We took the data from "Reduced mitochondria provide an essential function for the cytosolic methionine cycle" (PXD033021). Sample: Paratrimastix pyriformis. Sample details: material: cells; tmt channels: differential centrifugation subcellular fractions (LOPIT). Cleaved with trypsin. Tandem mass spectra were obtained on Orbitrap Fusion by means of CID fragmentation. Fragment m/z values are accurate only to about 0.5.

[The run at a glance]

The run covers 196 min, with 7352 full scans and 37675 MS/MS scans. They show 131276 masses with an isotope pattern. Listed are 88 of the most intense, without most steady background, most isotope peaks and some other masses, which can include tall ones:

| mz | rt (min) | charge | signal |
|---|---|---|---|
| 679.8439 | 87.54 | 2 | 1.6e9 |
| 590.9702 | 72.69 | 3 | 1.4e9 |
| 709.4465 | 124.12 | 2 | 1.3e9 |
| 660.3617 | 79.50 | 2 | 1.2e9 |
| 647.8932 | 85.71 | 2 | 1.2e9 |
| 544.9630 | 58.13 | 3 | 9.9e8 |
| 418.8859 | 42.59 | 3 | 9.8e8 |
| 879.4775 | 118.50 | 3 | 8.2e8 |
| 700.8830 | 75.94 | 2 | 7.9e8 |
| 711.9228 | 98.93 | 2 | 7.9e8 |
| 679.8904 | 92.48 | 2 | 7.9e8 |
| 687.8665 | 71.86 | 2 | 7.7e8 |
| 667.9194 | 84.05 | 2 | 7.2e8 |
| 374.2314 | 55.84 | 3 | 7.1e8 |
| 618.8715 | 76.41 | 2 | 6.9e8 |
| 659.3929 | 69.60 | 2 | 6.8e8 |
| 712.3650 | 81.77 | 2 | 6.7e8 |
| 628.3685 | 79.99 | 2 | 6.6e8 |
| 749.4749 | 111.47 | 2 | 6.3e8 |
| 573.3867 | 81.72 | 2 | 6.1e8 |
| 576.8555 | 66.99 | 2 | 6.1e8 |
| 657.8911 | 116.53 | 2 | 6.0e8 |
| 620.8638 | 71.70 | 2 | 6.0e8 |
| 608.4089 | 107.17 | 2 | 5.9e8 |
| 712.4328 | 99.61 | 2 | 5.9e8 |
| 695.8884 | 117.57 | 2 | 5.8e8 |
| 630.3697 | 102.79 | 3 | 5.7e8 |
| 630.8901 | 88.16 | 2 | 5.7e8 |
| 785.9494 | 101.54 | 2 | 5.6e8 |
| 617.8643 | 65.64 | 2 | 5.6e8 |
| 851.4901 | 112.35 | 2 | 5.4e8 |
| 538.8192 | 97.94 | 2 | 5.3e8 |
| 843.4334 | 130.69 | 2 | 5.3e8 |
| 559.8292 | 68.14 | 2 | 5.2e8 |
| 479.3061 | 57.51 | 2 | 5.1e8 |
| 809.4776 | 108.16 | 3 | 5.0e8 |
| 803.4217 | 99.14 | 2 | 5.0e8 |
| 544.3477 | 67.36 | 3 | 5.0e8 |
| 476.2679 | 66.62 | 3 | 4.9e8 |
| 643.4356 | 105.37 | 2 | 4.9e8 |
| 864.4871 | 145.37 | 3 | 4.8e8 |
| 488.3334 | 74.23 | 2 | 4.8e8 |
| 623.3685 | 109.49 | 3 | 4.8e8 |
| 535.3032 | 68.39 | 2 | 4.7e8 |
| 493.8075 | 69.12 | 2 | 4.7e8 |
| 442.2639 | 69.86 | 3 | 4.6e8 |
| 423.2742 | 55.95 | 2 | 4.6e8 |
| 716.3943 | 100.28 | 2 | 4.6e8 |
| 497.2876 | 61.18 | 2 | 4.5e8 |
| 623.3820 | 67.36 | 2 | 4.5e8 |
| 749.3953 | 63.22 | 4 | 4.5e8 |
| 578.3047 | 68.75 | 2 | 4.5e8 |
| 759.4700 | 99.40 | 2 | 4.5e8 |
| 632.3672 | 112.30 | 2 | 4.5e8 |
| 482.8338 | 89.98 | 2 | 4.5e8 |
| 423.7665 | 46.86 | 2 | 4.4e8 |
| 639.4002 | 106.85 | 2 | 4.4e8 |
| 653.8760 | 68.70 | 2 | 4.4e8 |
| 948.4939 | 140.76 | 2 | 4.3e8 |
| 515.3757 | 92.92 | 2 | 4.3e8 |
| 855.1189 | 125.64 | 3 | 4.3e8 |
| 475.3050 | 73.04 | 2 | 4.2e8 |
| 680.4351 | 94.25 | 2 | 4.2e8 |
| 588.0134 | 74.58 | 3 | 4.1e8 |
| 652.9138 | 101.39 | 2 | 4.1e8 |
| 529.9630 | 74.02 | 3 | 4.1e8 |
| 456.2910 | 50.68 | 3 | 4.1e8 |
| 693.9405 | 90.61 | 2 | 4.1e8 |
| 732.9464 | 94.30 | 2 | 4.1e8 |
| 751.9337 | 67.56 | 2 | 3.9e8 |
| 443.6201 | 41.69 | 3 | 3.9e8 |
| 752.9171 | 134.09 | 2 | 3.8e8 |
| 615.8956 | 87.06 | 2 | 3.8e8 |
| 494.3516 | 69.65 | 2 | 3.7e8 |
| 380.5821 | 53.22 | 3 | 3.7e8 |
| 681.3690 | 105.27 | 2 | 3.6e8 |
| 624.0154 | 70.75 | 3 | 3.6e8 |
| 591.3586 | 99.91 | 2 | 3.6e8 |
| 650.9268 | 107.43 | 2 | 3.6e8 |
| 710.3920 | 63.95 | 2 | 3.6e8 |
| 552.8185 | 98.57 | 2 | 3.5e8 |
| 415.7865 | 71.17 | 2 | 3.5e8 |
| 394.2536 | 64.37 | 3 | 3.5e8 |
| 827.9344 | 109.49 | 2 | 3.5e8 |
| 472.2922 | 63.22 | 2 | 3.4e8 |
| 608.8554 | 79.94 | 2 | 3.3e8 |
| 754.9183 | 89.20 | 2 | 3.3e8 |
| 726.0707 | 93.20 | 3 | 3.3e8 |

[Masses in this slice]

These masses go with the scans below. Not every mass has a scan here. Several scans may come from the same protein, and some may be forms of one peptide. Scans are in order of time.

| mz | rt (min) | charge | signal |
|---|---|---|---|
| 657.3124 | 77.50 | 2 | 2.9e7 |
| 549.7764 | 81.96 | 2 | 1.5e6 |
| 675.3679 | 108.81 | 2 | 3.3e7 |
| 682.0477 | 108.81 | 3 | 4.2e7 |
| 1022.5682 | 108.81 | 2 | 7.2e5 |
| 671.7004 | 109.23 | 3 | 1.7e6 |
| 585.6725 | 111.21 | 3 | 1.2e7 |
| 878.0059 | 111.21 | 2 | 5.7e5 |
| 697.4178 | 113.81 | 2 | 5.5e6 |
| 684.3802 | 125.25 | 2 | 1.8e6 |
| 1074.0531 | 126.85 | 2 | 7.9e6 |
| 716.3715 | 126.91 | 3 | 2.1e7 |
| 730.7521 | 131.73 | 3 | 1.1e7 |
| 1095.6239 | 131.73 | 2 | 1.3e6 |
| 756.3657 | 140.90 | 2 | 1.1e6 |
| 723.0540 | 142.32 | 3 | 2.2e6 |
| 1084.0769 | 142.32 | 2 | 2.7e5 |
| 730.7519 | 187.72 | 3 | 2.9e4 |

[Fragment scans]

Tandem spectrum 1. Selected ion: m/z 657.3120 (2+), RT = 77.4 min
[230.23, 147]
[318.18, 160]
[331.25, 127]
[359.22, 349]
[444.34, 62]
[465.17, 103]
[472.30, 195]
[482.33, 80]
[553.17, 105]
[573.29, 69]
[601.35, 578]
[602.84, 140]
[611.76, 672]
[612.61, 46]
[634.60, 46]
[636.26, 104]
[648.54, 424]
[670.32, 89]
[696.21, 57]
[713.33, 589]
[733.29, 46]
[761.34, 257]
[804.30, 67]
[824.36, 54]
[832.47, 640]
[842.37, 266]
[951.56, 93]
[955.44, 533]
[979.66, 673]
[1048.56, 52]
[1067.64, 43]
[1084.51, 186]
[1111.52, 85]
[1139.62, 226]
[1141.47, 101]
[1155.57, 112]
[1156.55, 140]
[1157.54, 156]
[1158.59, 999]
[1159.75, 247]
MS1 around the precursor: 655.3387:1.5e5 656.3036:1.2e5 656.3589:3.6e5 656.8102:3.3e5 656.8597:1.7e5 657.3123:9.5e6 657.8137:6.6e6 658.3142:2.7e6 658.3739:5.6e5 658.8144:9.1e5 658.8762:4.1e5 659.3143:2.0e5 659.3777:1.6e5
Assigned peaks:
m/z 318.18: y2-NH3
m/z 331.25: a1
m/z 359.22: b1
m/z 444.34: a2
m/z 465.17: y3-NH3
m/z 472.30: b2
m/z 482.33: y3
m/z 553.17: y4
m/z 573.29: a3
m/z 601.35: b3
m/z 648.54: p-H2O++
m/z 696.21: y5-NH3
m/z 713.33: y5
m/z 761.34: b4
m/z 824.36: y6-H2O
m/z 832.47: b5
m/z 842.37: y6
m/z 955.44: y7
m/z 979.66: b6
m/z 1111.52: a7
m/z 1139.62: b7
Call: [+229.1629]-ELEC[+57.0215]AFC[+57.0215]R, 99%

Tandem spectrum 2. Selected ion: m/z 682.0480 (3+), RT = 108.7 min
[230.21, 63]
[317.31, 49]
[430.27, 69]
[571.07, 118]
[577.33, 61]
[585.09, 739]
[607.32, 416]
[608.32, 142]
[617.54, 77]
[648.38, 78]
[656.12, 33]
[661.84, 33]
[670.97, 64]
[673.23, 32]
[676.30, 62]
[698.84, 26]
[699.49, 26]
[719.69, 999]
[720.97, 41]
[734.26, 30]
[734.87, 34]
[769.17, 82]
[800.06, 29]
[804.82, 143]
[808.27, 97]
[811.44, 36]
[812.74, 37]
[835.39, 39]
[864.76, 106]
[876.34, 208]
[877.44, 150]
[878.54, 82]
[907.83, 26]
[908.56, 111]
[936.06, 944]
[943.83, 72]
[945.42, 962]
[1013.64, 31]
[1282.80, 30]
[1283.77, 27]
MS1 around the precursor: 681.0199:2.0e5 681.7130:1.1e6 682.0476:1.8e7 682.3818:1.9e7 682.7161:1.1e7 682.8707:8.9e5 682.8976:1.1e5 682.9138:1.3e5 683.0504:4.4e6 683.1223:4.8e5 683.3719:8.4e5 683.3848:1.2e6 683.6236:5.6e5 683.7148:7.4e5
Assigned peaks:
m/z 317.31: b1
m/z 430.27: b2
m/z 571.07: y13-NH3+++ or y13-H2O+++
m/z 577.33: b3
m/z 585.09: b6++
m/z 607.32: y5
m/z 608.32: y5 iso1
m/z 617.54: y9++
m/z 648.38: b4
m/z 661.84: b8++
m/z 698.84: y10++
m/z 719.69: b9++
m/z 734.87: y11++
m/z 769.17: b10++
m/z 804.82: b11++
m/z 808.27: y12++
m/z 811.44: b5
m/z 864.76: y13++
m/z 876.34: y8
m/z 877.44: y8 iso1
Call: [+229.1629]-SLFAYK[+229.1629]PGDVAFDR, 99%

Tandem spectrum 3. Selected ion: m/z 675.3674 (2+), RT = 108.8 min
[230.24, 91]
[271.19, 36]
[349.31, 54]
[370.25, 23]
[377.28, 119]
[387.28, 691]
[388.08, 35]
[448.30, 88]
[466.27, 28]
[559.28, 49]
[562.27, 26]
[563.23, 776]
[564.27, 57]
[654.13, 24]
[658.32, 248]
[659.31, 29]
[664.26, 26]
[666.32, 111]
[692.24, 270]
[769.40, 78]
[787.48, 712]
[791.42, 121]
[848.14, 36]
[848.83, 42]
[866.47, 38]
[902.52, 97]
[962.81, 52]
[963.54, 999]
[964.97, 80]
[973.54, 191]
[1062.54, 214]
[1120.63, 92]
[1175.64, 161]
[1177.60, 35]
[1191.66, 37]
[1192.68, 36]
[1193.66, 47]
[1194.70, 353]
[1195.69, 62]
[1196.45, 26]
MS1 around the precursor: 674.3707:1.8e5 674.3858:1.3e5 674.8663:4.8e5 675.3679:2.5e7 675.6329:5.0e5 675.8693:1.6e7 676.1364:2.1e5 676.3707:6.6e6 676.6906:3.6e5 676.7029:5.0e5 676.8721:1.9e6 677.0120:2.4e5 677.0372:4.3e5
Assigned peaks:
m/z 349.31: a1
m/z 370.25: y3-NH3
m/z 377.28: b1
m/z 387.28: y3
m/z 388.08: y3 iso1
m/z 448.30: b2
m/z 559.28: y5
m/z 563.23: b3
m/z 564.27: b3 iso1
m/z 658.32: y6
m/z 659.31: y6 iso1
m/z 664.26: a4
m/z 666.32: p-H2O++
m/z 692.24: b4
m/z 769.40: y7-H2O
m/z 787.48: y7
m/z 791.42: b5
m/z 902.52: y8
m/z 963.54: b7
m/z 973.54: y9
m/z 1062.54: b8
m/z 1175.64: b9
Call: [+229.1629]-FADEVGDVLR, 99%

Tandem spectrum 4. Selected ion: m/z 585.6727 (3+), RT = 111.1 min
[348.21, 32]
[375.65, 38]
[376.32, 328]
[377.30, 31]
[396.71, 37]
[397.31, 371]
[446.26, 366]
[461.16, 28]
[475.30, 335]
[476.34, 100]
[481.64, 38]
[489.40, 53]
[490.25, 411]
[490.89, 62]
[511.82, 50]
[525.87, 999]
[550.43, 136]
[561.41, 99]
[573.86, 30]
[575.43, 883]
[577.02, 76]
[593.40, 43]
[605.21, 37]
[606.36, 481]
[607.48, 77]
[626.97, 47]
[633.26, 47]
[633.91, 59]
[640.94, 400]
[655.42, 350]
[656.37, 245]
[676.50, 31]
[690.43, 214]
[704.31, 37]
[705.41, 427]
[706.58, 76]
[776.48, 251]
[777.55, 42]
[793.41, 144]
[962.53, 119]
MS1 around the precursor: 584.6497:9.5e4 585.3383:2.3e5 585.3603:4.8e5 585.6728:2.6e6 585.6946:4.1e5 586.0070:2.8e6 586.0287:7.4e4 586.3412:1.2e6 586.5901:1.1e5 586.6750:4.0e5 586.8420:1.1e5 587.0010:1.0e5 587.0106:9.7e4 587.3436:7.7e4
Assigned peaks:
m/z 376.32: y1
m/z 377.30: y1 iso1
m/z 397.31: b5++
m/z 446.26: b2
m/z 475.30: y2
m/z 476.34: y2 iso1
m/z 490.25: b6++
m/z 525.87: b7++
m/z 550.43: y7++
m/z 575.43: b8++
m/z 606.36: y3
m/z 607.48: y3 iso1
m/z 640.94: b9++
m/z 655.42: y9++
m/z 690.43: b10++
m/z 705.41: y4
m/z 706.58: y4 iso1
m/z 776.48: y5
m/z 777.55: y5 iso1
m/z 793.41: b5
m/z 962.53: y6
Call: [+229.1629]-TDPIHWAVMVK[+229.1629], 99%

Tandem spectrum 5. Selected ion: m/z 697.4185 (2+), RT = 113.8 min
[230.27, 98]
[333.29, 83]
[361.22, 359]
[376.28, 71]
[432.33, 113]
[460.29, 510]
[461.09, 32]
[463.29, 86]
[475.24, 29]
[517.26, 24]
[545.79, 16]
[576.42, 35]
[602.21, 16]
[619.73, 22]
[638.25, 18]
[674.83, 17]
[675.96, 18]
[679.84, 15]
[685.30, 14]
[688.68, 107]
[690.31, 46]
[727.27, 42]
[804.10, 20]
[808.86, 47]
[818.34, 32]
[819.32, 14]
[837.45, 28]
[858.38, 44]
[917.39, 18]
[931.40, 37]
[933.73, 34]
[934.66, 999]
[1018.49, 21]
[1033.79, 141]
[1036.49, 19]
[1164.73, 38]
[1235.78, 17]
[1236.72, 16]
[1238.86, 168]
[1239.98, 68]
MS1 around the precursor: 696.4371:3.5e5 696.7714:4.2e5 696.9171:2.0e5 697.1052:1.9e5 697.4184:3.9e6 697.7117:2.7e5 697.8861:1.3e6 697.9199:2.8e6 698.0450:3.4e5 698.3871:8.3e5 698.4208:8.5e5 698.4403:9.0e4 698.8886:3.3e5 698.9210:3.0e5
Assigned peaks:
m/z 333.29: a1
m/z 361.22: b1
m/z 376.28: y1
m/z 432.33: a2
m/z 460.29: b2
m/z 461.09: b2 iso1
m/z 463.29: y2
m/z 517.26: y7++
m/z 576.42: y3
m/z 688.68: p-H2O++
m/z 690.31: y4
m/z 818.34: b5
m/z 819.32: b5 iso1
m/z 837.45: y5
m/z 931.40: b6
m/z 934.66: y6
m/z 1018.49: b7
m/z 1033.79: y7
Call: [+229.1629]-MVPFNLSK[+229.1629], 99%

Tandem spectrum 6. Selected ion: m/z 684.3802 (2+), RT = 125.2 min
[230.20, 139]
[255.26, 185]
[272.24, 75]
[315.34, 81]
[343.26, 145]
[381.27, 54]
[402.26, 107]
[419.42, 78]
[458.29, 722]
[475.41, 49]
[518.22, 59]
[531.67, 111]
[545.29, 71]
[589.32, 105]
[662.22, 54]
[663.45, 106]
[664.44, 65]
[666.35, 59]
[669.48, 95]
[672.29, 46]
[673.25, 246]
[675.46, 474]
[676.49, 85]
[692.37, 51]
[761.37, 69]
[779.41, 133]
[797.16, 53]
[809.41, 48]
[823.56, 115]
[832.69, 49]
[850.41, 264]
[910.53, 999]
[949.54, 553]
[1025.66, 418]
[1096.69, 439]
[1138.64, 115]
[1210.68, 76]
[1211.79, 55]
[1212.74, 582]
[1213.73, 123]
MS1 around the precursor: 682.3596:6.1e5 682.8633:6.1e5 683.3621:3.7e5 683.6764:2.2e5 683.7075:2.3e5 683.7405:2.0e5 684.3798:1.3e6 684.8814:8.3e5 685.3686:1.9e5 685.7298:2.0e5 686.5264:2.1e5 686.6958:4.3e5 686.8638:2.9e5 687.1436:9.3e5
Assigned peaks:
m/z 255.26: y2-NH3
m/z 272.24: y2
m/z 315.34: a1
m/z 343.26: b1
m/z 402.26: y3-NH3
m/z 419.42: y3
m/z 458.29: b2
m/z 518.22: y4
m/z 545.29: b3
m/z 589.32: y5
m/z 675.46: p-H2O++
m/z 692.37: b4
m/z 761.37: b5-H2O
m/z 779.41: b5
m/z 823.56: y7
m/z 850.41: b6
m/z 910.53: y8
m/z 949.54: b7
m/z 1025.66: y9
m/z 1096.69: b8
Call: [+229.1629]-LDSFSAVFPR, 99%

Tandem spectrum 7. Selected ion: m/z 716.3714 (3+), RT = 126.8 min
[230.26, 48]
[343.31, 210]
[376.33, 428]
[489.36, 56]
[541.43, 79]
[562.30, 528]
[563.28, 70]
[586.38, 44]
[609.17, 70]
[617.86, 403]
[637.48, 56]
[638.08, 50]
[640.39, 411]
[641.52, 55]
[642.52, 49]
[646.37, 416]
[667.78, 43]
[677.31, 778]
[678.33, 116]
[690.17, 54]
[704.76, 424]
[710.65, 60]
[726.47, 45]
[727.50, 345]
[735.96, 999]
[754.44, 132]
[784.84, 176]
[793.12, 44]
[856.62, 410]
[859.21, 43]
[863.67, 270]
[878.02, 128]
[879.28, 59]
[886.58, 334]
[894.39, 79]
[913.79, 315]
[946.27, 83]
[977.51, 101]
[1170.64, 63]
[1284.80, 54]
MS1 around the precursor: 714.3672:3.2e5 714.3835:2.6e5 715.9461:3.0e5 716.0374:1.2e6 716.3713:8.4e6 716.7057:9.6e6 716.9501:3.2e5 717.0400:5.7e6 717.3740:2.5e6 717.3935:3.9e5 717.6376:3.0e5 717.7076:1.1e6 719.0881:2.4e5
Assigned peaks:
m/z 343.31: b1
m/z 376.33: y1
m/z 489.36: y5++
m/z 541.43: b3
m/z 562.30: y2
m/z 563.28: y2 iso1
m/z 617.86: y7++
m/z 637.48: y8-H2O++
m/z 640.39: b4
m/z 641.52: b4 iso1
m/z 646.37: y8++
m/z 677.31: y3
m/z 678.33: y3 iso1
m/z 727.50: b5
m/z 735.96: b11++
m/z 754.44: y10++
m/z 784.84: b12-H2O++ or b12-NH3++
m/z 856.62: b6
m/z 863.67: y4
m/z 886.58: b13++
m/z 913.79: b7
m/z 977.51: y5
m/z 1170.64: b9
m/z 1284.80: b10
Call: [+229.1629]-LPTVSEGPC[+57.0215]NWDWK[+229.1629], 99%

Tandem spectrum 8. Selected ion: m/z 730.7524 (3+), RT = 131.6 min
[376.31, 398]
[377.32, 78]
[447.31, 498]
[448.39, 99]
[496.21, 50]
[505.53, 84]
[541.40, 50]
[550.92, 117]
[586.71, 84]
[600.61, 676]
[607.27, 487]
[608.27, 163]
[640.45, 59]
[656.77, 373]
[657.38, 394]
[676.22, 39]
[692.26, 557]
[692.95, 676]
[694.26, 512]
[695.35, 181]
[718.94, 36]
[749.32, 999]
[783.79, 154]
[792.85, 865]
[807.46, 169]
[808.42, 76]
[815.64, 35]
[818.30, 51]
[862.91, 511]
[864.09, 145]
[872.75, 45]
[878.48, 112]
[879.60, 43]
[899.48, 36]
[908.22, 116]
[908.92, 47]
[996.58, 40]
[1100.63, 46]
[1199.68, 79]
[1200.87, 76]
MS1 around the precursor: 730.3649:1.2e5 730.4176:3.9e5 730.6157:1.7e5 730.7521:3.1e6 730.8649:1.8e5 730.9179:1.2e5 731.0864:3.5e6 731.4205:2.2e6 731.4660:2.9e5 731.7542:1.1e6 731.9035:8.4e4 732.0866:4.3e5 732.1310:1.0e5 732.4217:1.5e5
Assigned peaks:
m/z 376.31: y1
m/z 377.32: y1 iso1
m/z 447.31: y2
m/z 448.39: y2 iso1
m/z 496.21: y7++
m/z 541.40: b3
m/z 550.92: b9++
m/z 600.61: b10++
m/z 607.27: y3
m/z 608.27: y3 iso1
m/z 640.45: b4
m/z 657.38: b11++
m/z 692.26: b12++
m/z 694.26: y4
m/z 695.35: y4 iso1
m/z 718.94: y11++
m/z 749.32: b13++
m/z 792.85: b14++
m/z 807.46: y5
m/z 808.42: y5 iso1
m/z 872.75: b15++
m/z 878.48: y6
m/z 879.60: y6 iso1
m/z 908.22: b16++
m/z 1100.63: b9
m/z 1199.68: b10
Call: [+229.1629]-VLVVGGEC[+57.0215]GVLALSC[+57.0215]AK[+229.1629], 99%

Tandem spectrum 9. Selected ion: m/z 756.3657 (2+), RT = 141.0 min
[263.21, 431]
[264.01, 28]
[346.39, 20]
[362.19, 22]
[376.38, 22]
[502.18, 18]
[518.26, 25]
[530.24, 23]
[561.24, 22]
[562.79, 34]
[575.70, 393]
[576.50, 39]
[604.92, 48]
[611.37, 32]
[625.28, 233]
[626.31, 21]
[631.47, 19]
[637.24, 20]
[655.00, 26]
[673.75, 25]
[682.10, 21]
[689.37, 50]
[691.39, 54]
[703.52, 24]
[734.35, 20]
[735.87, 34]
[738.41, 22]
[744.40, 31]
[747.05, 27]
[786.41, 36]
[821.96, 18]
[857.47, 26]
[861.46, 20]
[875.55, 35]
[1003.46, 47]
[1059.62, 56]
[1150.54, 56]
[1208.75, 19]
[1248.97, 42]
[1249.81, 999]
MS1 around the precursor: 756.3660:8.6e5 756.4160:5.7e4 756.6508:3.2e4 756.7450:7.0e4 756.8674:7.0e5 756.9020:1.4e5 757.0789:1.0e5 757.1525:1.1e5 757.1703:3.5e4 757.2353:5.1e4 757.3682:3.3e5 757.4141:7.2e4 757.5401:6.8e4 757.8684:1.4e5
Assigned peaks:
m/z 263.21: y2
m/z 362.19: y3
m/z 561.24: b3
m/z 625.28: b8++
m/z 637.24: y5
m/z 689.37: b4
m/z 857.47: b5-H2O
m/z 875.55: b5
m/z 1003.46: b6
m/z 1150.54: b7
m/z 1249.81: b8
Call: [+229.1629]-AEMQWQM[+15.9949]VPF, 99%

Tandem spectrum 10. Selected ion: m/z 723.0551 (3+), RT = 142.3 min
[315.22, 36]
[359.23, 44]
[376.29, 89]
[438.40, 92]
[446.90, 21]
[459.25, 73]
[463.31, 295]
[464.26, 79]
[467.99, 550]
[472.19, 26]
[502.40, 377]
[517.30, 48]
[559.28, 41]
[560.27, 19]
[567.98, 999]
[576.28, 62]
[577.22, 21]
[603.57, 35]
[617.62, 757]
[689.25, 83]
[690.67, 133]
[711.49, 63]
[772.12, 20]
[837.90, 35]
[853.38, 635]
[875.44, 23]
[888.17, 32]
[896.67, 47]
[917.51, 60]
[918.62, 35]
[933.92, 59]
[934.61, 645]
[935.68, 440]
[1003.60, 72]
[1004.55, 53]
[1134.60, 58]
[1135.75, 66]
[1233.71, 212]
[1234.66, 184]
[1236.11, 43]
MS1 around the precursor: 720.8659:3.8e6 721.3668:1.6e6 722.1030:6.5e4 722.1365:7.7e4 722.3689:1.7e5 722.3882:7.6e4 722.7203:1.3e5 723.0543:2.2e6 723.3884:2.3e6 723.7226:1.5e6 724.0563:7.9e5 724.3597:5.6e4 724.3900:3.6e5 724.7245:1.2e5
Compared with scan 5, this peptide measures about 773.32 Da heavier. The peaks in common include that scan's y1, y2, y3, y4, y6 and y7++. Moved by the same mass: scan 5's b1 to 1134.60 (b7 here), b2 to 1233.71 (b8 here).
Assigned peaks:
m/z 359.23: y1-NH3
m/z 376.29: y1
m/z 438.40: b5++
m/z 463.31: y2
m/z 464.26: y2 iso1
m/z 467.99: y6++
m/z 502.40: b6++
m/z 517.30: y7++
m/z 567.98: b7++
m/z 576.28: y3
m/z 577.22: y3 iso1
m/z 617.62: b8++
m/z 689.25: b4
m/z 690.67: y4
m/z 853.38: b12++
m/z 875.44: b5
m/z 896.67: b13++
m/z 917.51: y6-NH3
m/z 918.62: y6-NH3 iso1
m/z 933.92: y13++
m/z 934.61: y6
m/z 935.68: y6 iso1
m/z 1003.60: b6
m/z 1004.55: b6 iso1
m/z 1134.60: b7
m/z 1233.71: b8
m/z 1234.66: b8 iso1
Call: [+229.1629]-AEMQWQMVPFNLSK[+229.1629], 99%

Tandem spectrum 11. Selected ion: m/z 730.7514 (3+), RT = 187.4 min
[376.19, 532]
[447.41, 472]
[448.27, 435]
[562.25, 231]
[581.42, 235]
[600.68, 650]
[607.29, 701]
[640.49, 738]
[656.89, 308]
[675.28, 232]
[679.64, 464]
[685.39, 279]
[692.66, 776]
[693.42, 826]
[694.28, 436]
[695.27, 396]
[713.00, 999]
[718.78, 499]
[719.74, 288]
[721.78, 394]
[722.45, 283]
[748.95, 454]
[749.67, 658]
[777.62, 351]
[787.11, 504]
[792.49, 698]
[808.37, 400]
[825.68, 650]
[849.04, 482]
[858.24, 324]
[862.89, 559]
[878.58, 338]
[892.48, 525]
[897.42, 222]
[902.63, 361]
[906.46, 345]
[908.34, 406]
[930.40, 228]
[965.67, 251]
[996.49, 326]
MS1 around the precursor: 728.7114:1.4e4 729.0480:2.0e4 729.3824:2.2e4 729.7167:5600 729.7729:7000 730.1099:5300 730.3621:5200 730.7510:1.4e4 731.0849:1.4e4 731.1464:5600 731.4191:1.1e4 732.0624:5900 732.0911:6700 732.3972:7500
The same precursor as scan 8, but 56 min later. The peaks in common include that scan's b13++, b14++, b16++, y1, y2, y3, y6 and y11++.
Assigned peaks:
m/z 376.19: y1
m/z 447.41: y2
m/z 600.68: b10++
m/z 607.29: y3
m/z 640.49: b4
m/z 656.89: b11++
m/z 692.66: b12++
m/z 718.78: y11++
m/z 748.95: b13++
m/z 792.49: b14++
m/z 825.68: y14++
m/z 878.58: y6
m/z 908.34: b16++
Call: [+229.1629]-VLVVGGEC[+57.0215]GVLALSC[+57.0215]AK[+229.1629], 99%

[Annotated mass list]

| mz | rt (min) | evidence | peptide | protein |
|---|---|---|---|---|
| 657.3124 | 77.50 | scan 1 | [+229.1629]-ELEC[+57.0215]AFC[+57.0215]R | E3 ubiquitin-protein ligase HERC2 (A0ABQ8UH86) |
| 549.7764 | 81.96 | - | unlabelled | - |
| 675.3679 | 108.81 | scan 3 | [+229.1629]-FADEVGDVLR | E3 ubiquitin-protein ligase HERC2 (A0ABQ8UH86) |
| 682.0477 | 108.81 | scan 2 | [+229.1629]-SLFAYK[+229.1629]PGDVAFDR | E3 ubiquitin-protein ligase HERC2 (A0ABQ8UH86) |
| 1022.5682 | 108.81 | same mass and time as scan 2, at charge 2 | [+229.1629]-SLFAYK[+229.1629]PGDVAFDR | E3 ubiquitin-protein ligase HERC2 (A0ABQ8UH86) |
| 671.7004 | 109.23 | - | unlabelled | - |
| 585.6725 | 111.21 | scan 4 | [+229.1629]-TDPIHWAVMVK[+229.1629] | E3 ubiquitin-protein ligase HERC2 (A0ABQ8UH86) |
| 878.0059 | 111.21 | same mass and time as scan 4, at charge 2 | [+229.1629]-TDPIHWAVMVK[+229.1629] | E3 ubiquitin-protein ligase HERC2 (A0ABQ8UH86) |
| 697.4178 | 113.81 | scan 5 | [+229.1629]-MVPFNLSK[+229.1629] | E3 ubiquitin-protein ligase HERC2 (A0ABQ8UH86) |
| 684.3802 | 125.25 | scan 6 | [+229.1629]-LDSFSAVFPR | E3 ubiquitin-protein ligase HERC2 (A0ABQ8UH86) |
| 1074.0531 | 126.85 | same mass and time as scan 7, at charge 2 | [+229.1629]-LPTVSEGPC[+57.0215]NWDWK[+229.1629] | E3 ubiquitin-protein ligase HERC2 (A0ABQ8UH86) |
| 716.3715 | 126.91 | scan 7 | [+229.1629]-LPTVSEGPC[+57.0215]NWDWK[+229.1629] | E3 ubiquitin-protein ligase HERC2 (A0ABQ8UH86) |
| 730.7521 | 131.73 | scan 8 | [+229.1629]-VLVVGGEC[+57.0215]GVLALSC[+57.0215]AK[+229.1629] | E3 ubiquitin-protein ligase HERC2 (A0ABQ8UH86) |
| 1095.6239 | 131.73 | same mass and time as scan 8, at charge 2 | [+229.1629]-VLVVGGEC[+57.0215]GVLALSC[+57.0215]AK[+229.1629] | E3 ubiquitin-protein ligase HERC2 (A0ABQ8UH86) |
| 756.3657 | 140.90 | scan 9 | [+229.1629]-AEMQWQM[+15.9949]VPF | E3 ubiquitin-protein ligase HERC2 (A0ABQ8UH86) |
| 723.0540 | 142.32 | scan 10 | [+229.1629]-AEMQWQMVPFNLSK[+229.1629] | E3 ubiquitin-protein ligase HERC2 (A0ABQ8UH86) |
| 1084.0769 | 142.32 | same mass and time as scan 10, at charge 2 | [+229.1629]-AEMQWQMVPFNLSK[+229.1629] | E3 ubiquitin-protein ligase HERC2 (A0ABQ8UH86) |
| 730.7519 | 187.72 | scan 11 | [+229.1629]-VLVVGGEC[+57.0215]GVLALSC[+57.0215]AK[+229.1629] | E3 ubiquitin-protein ligase HERC2 (A0ABQ8UH86) |

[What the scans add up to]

- Scans 1, 2, 3, 4, 5, 6, 7, 8, 9, 10 and 11: 10 peptides of E3 ubiquitin-protein ligase HERC2 (PAPYR_6903, A0ABQ8UH86). These scans cover residues 2036-2043, 2088-2101, 2144-2157, 2159-2168, 2258-2274, 2301-2311, 2313-2326 and 2385-2394 of its 4214 residues.